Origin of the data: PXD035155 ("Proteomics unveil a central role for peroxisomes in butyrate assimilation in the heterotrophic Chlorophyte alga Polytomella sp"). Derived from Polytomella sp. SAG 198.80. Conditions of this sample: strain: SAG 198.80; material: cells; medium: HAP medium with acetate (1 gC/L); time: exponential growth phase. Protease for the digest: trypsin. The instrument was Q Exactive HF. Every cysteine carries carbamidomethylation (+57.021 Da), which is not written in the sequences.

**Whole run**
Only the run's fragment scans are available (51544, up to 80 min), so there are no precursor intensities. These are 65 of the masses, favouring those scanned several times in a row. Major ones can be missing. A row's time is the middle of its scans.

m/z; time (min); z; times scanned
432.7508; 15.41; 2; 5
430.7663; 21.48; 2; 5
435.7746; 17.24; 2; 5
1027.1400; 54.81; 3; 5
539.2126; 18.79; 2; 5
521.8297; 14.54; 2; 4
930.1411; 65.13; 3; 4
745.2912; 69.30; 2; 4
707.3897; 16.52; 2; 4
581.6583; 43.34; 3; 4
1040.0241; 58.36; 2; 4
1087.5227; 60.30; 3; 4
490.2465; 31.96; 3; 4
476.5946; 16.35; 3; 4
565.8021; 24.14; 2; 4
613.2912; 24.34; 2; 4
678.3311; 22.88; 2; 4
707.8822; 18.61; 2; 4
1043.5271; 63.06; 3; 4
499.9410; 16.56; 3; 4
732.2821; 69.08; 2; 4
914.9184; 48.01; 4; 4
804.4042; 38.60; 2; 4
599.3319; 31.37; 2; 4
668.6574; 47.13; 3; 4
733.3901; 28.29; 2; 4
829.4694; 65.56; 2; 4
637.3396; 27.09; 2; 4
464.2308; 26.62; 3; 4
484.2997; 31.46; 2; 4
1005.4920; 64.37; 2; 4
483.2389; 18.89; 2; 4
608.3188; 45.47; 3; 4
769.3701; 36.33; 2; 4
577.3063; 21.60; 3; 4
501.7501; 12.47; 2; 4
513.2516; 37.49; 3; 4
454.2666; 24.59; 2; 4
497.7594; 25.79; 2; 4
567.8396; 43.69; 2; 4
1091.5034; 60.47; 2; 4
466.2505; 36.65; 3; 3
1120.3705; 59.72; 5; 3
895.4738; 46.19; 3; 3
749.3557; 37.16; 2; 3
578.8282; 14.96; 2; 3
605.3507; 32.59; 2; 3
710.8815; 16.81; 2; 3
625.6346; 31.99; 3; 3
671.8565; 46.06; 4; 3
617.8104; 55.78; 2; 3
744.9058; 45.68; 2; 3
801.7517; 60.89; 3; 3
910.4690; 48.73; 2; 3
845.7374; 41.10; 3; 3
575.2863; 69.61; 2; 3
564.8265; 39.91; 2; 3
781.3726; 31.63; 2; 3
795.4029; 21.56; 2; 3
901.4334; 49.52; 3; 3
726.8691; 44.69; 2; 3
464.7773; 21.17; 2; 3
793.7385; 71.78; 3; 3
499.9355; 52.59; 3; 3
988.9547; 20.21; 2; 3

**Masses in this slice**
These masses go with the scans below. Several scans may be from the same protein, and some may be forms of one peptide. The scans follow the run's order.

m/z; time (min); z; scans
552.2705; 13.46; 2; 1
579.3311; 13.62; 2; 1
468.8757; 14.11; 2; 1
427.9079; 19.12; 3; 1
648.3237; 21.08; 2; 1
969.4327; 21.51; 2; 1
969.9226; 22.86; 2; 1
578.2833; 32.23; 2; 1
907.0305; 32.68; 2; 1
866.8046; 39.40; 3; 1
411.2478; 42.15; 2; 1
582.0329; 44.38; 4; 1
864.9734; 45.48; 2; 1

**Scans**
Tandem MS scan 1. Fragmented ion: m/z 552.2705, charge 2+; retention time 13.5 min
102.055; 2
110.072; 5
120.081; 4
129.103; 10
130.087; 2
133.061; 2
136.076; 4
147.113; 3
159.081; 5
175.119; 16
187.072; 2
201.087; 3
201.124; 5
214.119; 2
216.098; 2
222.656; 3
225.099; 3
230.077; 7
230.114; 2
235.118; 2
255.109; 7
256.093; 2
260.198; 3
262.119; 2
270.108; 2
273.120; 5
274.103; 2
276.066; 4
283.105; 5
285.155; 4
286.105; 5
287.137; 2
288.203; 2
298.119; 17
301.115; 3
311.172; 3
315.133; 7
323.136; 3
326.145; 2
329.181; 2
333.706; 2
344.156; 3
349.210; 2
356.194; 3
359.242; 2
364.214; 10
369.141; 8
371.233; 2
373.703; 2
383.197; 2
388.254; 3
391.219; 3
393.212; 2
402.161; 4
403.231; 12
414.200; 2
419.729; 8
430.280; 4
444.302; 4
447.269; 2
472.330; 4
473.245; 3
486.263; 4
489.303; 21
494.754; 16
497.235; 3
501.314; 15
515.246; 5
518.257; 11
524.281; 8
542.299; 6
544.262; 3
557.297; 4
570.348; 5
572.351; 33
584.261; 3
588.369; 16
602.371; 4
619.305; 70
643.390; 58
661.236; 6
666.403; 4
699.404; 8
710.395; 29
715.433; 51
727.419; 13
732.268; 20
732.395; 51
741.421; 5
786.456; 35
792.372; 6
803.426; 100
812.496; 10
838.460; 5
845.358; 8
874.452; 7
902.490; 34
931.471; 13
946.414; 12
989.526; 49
Candidates:
1. GDGAALTDVER - 0.99
From: Inositol hexakisphosphate and diphosphoinositol-pentakisphosphate kinase (PPAR00522_LOCUS9861, A0A7S0UVY2, Polytomella parva)
Annotated peaks:
y7: 803.426
y5: 619.305
y6: 732.395
y1: 175.119
y3: 403.231
y4: 518.257
b3: 230.077
b4-H2O: 283.105
a4: 273.120
y10-NH3^2: 515.246
b4: 301.115
y7-H2O^2: 393.212
Imm-E: 102.055
y2-NH3: 287.137
Likely co-fragmented peptide: EGEAAAAAAIAR/2 at m/z 550.79, with b2 187.072, y3 359.242, y4 430.280, y5 501.314, y6 572.351, y7 643.390

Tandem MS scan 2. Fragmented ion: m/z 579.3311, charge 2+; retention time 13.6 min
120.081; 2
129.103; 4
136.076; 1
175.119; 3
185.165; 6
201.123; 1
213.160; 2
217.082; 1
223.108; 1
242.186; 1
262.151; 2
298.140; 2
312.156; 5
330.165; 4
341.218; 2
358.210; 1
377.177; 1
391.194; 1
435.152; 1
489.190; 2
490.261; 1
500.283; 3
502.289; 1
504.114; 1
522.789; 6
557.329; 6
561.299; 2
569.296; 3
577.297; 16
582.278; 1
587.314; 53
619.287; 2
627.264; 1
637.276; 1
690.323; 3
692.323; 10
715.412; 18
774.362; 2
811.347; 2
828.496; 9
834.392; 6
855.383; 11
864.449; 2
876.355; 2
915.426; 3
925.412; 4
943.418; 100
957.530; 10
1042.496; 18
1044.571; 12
Candidates:
1. ISELKPLSDR - 0.99
From: 20 kDa chaperonin, chloroplastic (PPAR00522_LOCUS14224, A0A7S0VBJ0, Polytomella parva)
Annotated peaks:
y5: 587.314
y6: 715.412
y9: 1044.571
y8: 957.530
y7: 828.496
y9^2: 522.789
b3-H2O: 312.156
b3: 330.165
y1: 175.119
y3: 377.177
y4: 490.261
y6^2: 358.210
b2: 201.123

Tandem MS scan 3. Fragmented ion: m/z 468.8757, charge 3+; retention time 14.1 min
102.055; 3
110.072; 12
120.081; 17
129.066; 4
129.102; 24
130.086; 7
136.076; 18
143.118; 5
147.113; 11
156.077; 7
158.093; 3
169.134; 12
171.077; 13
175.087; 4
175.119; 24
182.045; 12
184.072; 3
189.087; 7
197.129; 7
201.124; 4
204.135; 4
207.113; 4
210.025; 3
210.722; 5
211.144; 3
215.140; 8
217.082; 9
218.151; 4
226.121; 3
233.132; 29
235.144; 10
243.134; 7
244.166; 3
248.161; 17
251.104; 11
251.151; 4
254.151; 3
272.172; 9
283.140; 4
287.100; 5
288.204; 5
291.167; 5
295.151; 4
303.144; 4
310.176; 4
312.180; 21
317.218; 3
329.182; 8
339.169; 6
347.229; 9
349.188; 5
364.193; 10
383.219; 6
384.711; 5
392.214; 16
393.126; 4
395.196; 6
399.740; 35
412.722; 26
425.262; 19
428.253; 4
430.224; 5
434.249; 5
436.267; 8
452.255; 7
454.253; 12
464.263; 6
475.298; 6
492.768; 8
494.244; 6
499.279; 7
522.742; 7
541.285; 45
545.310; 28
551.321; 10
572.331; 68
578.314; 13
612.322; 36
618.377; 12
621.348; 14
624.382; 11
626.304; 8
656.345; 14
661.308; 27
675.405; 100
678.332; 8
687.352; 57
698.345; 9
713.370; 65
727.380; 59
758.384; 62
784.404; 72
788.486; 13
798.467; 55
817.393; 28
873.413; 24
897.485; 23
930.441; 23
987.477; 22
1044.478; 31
Candidates:
1. TDGSGGGDADFLHR - 0.99
From: S-acyltransferase (PPAR00522_LOCUS14359, A0A7S0YNH6, Polytomella parva)
Annotated peaks:
y4: 572.331
y6: 758.384
y5: 687.352
y10: 1044.478
y1: 175.119
y7: 873.413
y8: 930.441
y9: 987.477
y2: 312.180
y3: 425.262
Imm-F: 120.081
Imm-H: 110.072
b2: 217.082
y10^2: 522.742
a2: 189.087
y9^2: 494.244
internal-GGGD: 287.100
y2-NH3: 295.151
y1-NH3: 158.093
Likely co-fragmented peptide: DM(+15.99)LEIATASAHAR/3 at m/z 467.90, with y4 454.253, y5 541.285, y6 612.322, y7 713.370, y8 784.404, y9 897.485

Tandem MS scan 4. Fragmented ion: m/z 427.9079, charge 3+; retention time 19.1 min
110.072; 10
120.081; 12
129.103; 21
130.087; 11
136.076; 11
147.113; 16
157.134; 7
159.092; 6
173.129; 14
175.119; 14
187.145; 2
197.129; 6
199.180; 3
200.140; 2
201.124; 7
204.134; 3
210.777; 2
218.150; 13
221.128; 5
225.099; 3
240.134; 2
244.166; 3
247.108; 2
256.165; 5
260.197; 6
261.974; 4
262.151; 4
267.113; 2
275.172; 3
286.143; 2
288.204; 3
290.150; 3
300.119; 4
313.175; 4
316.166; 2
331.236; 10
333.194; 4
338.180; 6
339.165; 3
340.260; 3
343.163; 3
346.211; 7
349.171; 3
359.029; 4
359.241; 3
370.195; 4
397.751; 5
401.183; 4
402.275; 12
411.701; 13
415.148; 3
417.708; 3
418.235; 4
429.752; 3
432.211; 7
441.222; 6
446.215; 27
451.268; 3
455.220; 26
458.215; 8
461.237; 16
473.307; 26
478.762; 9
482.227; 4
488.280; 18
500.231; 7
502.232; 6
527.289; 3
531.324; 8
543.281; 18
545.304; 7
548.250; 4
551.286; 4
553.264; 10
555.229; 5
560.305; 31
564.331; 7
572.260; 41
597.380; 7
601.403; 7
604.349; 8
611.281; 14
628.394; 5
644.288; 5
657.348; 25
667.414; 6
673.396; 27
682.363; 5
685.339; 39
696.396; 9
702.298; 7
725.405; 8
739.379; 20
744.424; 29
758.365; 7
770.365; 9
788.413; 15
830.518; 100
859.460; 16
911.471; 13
Candidates:
1. RWDNIHSIIK - 0.99
From: S-acyltransferase (PPAR00522_LOCUS14359, A0A7S0YNH6, Polytomella parva)
Annotated peaks:
b4: 572.260
b5: 685.339
b7-H2O^2: 446.215
b7^2: 455.220
a5: 657.348
y1-H2O: 129.103
y1: 147.113
b6^2: 411.701
y1-NH3: 130.087
Imm-H: 110.072
b3: 458.215
Imm-W: 159.092
y2: 260.197
internal-IHS: 338.180
b4-NH3: 555.229
internal-IHSI: 451.268
internal-DNI: 343.163
y3^2: 187.145

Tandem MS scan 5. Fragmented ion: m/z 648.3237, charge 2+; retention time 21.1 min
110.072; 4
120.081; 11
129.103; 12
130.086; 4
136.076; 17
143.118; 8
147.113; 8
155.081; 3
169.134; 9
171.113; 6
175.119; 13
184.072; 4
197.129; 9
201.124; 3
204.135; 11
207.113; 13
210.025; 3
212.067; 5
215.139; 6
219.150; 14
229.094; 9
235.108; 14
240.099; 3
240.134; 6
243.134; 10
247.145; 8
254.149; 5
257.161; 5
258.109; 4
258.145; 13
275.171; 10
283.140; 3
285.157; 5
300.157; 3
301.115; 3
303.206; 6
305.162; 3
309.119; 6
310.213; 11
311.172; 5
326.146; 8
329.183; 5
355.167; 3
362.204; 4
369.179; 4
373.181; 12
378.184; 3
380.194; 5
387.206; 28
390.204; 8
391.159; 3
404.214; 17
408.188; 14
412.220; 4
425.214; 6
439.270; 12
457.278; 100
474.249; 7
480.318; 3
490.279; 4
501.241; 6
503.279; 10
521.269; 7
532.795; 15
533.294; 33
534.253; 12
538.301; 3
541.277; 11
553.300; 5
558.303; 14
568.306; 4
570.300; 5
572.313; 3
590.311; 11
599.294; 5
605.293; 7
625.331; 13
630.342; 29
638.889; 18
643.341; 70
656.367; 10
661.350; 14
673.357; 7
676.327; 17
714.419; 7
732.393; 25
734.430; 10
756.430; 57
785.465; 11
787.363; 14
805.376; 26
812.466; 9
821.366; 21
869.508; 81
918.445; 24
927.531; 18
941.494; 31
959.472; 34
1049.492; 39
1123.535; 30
Candidates:
1. FVMLEANESQK - 0.99
From: S-acyltransferase (PPAR00522_LOCUS14359, A0A7S0YNH6, Polytomella parva)
Annotated peaks:
y9: 1049.492
y8: 918.445
y6: 676.327
y7-H2O: 787.363
a2: 219.150
y2-NH3: 258.145
y1-H2O: 129.103
Imm-F: 120.081
y2: 275.171
y1: 147.113
b2: 247.145
y5: 605.293
y2-H2O: 257.161
y3: 362.204
y1-NH3: 130.086
b3: 378.184
Likely co-fragmented peptide: NNPVLIGEPGVGK/2 at m/z 647.36, with y2 204.135, b2 229.094, b3 326.146, b4 425.214, y5 457.278, b5 538.301, y7 643.341, y8 756.430, y9 869.508

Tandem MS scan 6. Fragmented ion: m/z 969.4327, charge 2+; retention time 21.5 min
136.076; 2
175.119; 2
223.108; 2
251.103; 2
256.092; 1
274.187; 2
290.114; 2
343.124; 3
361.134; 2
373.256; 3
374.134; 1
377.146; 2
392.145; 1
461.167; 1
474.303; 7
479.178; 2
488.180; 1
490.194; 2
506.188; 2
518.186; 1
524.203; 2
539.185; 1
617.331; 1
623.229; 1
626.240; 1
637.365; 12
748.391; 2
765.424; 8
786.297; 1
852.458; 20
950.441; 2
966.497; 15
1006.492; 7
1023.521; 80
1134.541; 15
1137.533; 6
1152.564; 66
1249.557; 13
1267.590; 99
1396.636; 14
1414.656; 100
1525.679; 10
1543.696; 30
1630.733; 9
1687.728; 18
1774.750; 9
Candidates:
1. YSGSEFDEGNSQYTVVR - 0.99
From: 20 kDa chaperonin, chloroplastic (PPAR00522_LOCUS14224, A0A7S0VBJ0, Polytomella parva)
Annotated peaks:
y12: 1414.656
y11: 1267.590
y9: 1023.521
y10: 1152.564
y13: 1543.696
y7: 852.458
y8: 966.497
y10-H2O: 1134.541
y12-H2O: 1396.636
y5: 637.365
y13-H2O: 1525.679
y14: 1630.733
y6: 765.424
y9-NH3: 1006.492
y4: 474.303
y3: 373.256
b3-H2O: 290.114
y2: 274.187
y1: 175.119
Imm-Y: 136.076
b5: 524.203
internal-SEFD: 479.178
b5-H2O: 506.188
a2: 223.108
y6-NH3: 748.391
b4-H2O: 377.146
b2: 251.103
internal-SGSE: 361.134
b7: 786.297
internal-EFD-H2O: 374.134
internal-EFD: 392.145

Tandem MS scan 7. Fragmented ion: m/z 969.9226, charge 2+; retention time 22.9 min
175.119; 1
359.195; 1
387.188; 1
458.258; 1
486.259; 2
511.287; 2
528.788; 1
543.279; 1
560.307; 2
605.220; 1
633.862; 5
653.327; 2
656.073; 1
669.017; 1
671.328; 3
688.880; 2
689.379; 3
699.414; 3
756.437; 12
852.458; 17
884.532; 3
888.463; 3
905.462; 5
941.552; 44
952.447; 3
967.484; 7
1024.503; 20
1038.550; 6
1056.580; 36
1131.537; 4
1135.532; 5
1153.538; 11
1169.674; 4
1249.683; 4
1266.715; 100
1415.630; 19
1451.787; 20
Compared with scan 6, the neutral mass is about 0.98 Da heavier. Recurring here: scan 6's y1 and y7. Shifted by that mass: scan 6's y8 to 967.484, y9 to 1024.503, y10 to 1153.538, y12 to 1415.630.
Candidates:
1. YSGSEFDEGN(+0.98)SQYTVVR - 0.90
From: 20 kDa chaperonin, chloroplastic (PPAR00522_LOCUS14224, A0A7S0VBJ0, Polytomella parva)
Annotated peaks:
y9: 1024.503
y12: 1415.630
y7: 852.458
y10: 1153.538
y8: 967.484
y10-H2O: 1135.532
y1: 175.119

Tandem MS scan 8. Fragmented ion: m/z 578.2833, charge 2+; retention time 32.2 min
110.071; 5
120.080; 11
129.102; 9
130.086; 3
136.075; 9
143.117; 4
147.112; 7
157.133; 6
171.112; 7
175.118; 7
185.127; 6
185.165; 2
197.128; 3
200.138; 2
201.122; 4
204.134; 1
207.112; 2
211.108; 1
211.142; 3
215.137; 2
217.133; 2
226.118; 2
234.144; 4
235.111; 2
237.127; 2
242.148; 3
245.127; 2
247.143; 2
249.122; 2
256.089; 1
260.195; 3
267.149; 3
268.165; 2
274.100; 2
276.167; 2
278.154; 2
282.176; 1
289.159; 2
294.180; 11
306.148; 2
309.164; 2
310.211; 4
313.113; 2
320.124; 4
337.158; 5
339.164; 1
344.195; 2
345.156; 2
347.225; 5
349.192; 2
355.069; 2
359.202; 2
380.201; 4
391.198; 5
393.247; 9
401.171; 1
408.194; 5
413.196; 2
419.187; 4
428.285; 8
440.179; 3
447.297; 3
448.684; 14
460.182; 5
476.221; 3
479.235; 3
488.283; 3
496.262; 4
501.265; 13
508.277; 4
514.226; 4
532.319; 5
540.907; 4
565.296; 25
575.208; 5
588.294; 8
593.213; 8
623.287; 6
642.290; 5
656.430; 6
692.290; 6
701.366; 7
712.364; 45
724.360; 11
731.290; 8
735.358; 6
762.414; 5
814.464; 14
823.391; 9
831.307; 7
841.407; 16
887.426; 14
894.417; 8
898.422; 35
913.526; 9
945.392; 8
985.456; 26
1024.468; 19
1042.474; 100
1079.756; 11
Candidates:
1. IGSGEFGDVFK - 0.99
From: Protein kinase domain-containing protein (PPAR00522_LOCUS5641, A0A7S0UV82, Polytomella parva)
Annotated peaks:
y10: 1042.474
y6: 712.364
y8: 898.422
y9: 985.456
y5: 565.296
y10-H2O: 1024.468
y7: 841.407
Imm-F: 120.080
y2: 294.180
y1-H2O: 129.102
y7-H2O: 823.391
y3: 393.247
y1: 147.112
b2: 171.112
internal-FGD: 320.124
y4: 508.277
a2: 143.117
internal-FGDV: 419.187
y1-NH3: 130.086
y2-H2O: 276.167
internal-SGE: 274.100
internal-VF: 247.143
internal-SGE-H2O: 256.089

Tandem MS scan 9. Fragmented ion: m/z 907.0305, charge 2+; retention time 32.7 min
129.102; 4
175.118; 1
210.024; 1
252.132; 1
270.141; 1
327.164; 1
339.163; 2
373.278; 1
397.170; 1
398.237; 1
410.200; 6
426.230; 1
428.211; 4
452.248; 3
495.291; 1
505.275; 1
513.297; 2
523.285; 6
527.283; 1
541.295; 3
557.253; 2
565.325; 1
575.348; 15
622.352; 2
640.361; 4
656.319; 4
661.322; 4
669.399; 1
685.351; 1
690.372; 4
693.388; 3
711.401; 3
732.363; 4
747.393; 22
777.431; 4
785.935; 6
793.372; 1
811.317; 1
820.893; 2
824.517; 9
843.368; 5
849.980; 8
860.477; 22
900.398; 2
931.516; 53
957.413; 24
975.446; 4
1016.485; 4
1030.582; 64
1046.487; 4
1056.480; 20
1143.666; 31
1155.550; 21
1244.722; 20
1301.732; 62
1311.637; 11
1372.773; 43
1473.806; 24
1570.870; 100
Candidates:
1. IKPTAGTIVAIGDISTVR at M+1 - 0.99
From: 20 kDa chaperonin, chloroplastic (PPAR00522_LOCUS14224, A0A7S0VBJ0, Polytomella parva)
Annotated peaks:
y16: 1570.870
y10: 1030.582
y13: 1301.732
y9: 931.516
y14: 1372.773
y11: 1143.666
y15: 1473.806
y7: 747.393
y8: 860.477
y12: 1244.722
y5: 575.348
y17^2: 849.980
y16^2: 785.935
internal-PTAGT: 428.211
y6: 690.372
y16-NH3^2: 777.431
internal-PTAGTI: 541.295
internal-KPTA: 398.237
y1: 175.118
internal-PTA: 270.141
internal-PTA-H2O: 252.132
internal-PTAG: 327.164

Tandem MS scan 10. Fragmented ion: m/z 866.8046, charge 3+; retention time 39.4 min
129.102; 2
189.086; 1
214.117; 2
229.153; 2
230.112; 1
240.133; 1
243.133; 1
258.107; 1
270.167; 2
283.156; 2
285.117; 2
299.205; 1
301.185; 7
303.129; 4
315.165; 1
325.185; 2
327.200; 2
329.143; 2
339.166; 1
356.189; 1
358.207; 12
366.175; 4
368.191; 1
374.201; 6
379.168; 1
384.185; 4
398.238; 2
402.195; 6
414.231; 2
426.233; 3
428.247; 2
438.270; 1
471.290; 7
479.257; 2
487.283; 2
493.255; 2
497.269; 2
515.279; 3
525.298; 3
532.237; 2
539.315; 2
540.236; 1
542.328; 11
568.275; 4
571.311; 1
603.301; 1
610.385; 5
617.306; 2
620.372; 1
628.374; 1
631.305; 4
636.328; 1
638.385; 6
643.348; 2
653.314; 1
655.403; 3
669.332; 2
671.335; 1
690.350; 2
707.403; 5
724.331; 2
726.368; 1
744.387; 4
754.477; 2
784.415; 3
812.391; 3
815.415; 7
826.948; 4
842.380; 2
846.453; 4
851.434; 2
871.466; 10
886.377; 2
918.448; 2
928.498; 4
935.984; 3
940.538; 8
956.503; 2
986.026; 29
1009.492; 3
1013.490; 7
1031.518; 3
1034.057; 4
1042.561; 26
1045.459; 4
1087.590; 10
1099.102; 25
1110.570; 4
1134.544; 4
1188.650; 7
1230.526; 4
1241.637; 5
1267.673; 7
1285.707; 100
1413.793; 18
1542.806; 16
Candidates:
1. STGGVILTQAQEKPTFGEVIALGPGK - 0.99
From: 20 kDa chaperonin, chloroplastic (PPAR00522_LOCUS14224, A0A7S0VBJ0, Polytomella parva)
Annotated peaks:
y13: 1285.707
y19^2: 986.026
y20^2: 1042.561
y21^2: 1099.102
y14: 1413.793
y4: 358.207
y6: 542.328
y17^2: 871.466
y10: 940.538
y5: 471.290
y3: 301.185
y12: 1188.650
b5: 402.195
y7-NH3: 638.385
a5: 374.201
y14^2: 707.403
b5-H2O: 384.185
y20-NH3^2: 1034.057
internal-PTFGEV: 631.305
y16-H2O^2: 826.948
b4: 303.129
b10: 928.498
b6: 515.279
y7: 655.403
y6-NH3: 525.298
y8: 754.477
y1-H2O: 129.102
y13^2: 643.348
a6: 487.283
b4-H2O: 285.117
b6-H2O: 497.269
internal-LGPG: 325.185
internal-LTQA: 414.231
internal-PTFGE: 532.237
internal-GGV: 214.117
internal-AQE: 329.143
internal-KPT: 327.200
internal-TQ: 230.112
internal-TGGV: 315.165
b2: 189.086
internal-QE: 258.107

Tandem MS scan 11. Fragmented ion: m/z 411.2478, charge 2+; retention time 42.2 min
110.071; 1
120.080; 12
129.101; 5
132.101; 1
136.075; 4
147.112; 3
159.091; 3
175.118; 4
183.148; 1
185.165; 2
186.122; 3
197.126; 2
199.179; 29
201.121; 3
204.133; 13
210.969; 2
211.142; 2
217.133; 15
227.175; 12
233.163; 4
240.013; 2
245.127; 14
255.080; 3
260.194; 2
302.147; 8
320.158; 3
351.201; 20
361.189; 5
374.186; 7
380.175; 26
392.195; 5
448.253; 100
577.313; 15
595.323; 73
Candidates:
1. LLFPFGK - 0.99
From: Inositol hexakisphosphate and diphosphoinositol-pentakisphosphate kinase (PPAR00522_LOCUS9861, A0A7S0UVY2, Polytomella parva)
Annotated peaks:
y4: 448.253
y5: 595.323
a2: 199.179
y3: 351.201
internal-FP-CO: 217.133
internal-FP: 245.127
y2: 204.133
Imm-F: 120.080
b2: 227.175
internal-PFG: 302.147
y1-H2O: 129.101
internal-FPF: 392.195
y2-H2O: 186.122
y1: 147.112

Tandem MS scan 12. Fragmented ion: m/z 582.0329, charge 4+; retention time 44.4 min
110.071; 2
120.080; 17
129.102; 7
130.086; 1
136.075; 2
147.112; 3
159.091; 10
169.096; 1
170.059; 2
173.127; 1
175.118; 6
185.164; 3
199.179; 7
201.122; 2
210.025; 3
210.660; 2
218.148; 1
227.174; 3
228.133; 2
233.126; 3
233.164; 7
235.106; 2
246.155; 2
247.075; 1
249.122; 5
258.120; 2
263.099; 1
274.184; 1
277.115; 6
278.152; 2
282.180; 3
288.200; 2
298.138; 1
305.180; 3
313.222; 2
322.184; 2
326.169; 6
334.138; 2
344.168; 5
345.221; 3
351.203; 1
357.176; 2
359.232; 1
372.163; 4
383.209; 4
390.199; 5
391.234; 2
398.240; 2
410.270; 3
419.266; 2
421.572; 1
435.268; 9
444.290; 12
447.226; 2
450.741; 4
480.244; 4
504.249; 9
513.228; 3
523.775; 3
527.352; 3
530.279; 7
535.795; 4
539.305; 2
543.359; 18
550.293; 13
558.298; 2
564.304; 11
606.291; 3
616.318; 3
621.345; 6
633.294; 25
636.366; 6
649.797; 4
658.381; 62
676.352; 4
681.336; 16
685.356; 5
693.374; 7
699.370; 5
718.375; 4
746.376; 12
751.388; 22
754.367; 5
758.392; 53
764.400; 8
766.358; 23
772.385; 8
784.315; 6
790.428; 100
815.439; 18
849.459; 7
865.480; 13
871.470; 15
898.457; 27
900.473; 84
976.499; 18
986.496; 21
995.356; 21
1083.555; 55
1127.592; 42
Candidates: none found

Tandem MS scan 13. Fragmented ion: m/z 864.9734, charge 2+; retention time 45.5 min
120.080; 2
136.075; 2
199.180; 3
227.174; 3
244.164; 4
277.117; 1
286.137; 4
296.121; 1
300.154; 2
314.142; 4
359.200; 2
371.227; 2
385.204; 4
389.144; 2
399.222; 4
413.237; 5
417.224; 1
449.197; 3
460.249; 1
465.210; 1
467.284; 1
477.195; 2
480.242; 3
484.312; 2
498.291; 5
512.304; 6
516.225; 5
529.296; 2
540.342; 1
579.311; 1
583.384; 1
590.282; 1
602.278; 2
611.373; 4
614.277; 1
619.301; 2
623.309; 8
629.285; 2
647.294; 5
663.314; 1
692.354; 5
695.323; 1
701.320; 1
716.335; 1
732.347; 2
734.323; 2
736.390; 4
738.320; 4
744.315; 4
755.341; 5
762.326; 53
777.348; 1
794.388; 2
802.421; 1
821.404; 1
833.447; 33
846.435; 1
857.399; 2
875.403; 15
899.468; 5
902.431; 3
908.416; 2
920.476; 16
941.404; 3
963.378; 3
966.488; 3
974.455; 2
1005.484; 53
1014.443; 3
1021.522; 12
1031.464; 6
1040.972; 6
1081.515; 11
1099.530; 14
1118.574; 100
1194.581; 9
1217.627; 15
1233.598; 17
Candidates:
1. LLADVVIPSEYGLDPK - 0.99
From: Inositol hexakisphosphate and diphosphoinositol-pentakisphosphate kinase (PPAR00522_LOCUS9861, A0A7S0UVY2, Polytomella parva)
Annotated peaks:
y10: 1118.574
y9: 1005.484
y11: 1217.627
b5: 512.304
y6: 692.354
b4: 413.237
internal-LADV: 399.222
b6: 611.373
internal-ADV: 286.137
y2: 244.164
internal-ADVV: 385.204
b2: 227.174
a2: 199.180
internal-PSEY: 477.195
a5: 484.312
internal-LAD: 300.154
Imm-Y: 136.075
y5: 529.296
y7: 821.404
Likely co-fragmented peptide: LDCFLDTATNVFGEK/2 at m/z 865.40, with b3 389.144, y4 480.242, y5 579.311, y9 966.488, y10 1081.515

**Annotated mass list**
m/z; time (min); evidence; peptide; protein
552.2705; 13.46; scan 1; GDGAALTDVER; Inositol hexakisphosphate and diphosphoinositol-pentakisphosphate kinase (A0A7S0UVY2)
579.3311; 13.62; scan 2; ISELKPLSDR; 20 kDa chaperonin, chloroplastic (A0A7S0VBJ0)
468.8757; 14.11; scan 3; TDGSGGGDADFLHR; S-acyltransferase (A0A7S0YNH6)
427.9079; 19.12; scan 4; RWDNIHSIIK; S-acyltransferase (A0A7S0YNH6)
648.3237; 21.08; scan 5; FVMLEANESQK; S-acyltransferase (A0A7S0YNH6)
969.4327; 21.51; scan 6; YSGSEFDEGNSQYTVVR; 20 kDa chaperonin, chloroplastic (A0A7S0VBJ0)
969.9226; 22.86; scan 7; YSGSEFDEGN(+0.98)SQYTVVR; 20 kDa chaperonin, chloroplastic (A0A7S0VBJ0)
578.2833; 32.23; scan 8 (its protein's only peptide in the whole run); IGSGEFGDVFK; Protein kinase domain-containing protein (A0A7S0UV82) (rests on one peptide)
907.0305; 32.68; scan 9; IKPTAGTIVAIGDISTVR at M+1; 20 kDa chaperonin, chloroplastic (A0A7S0VBJ0)
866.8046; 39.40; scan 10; STGGVILTQAQEKPTFGEVIALGPGK; 20 kDa chaperonin, chloroplastic (A0A7S0VBJ0)
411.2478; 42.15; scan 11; LLFPFGK; Inositol hexakisphosphate and diphosphoinositol-pentakisphosphate kinase (A0A7S0UVY2)
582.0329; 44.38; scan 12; no label; -
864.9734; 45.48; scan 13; LLADVVIPSEYGLDPK; Inositol hexakisphosphate and diphosphoinositol-pentakisphosphate kinase (A0A7S0UVY2)

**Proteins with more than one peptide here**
- Scans 1, 11 and 13: 3 peptides of Inositol hexakisphosphate and diphosphoinositol-pentakisphosphate kinase (PPAR00522_LOCUS9861, A0A7S0UVY2, Polytomella parva). These scans cover residues 156-171 and 513-530 of its 615 residues.
- Scans 2, 6, 7, 9 and 10: 4 peptides of 20 kDa chaperonin, chloroplastic (PPAR00522_LOCUS14224, A0A7S0VBJ0, Polytomella parva). These scans cover residues 66-83, 122-131, 143-168 and 192-208 of its 217 residues.
- Scans 3, 4 and 5: 3 peptides of S-acyltransferase (PPAR00522_LOCUS14359, A0A7S0YNH6, Polytomella parva). These scans cover residues 43-52, 129-139 and 401-414 of its 721 residues.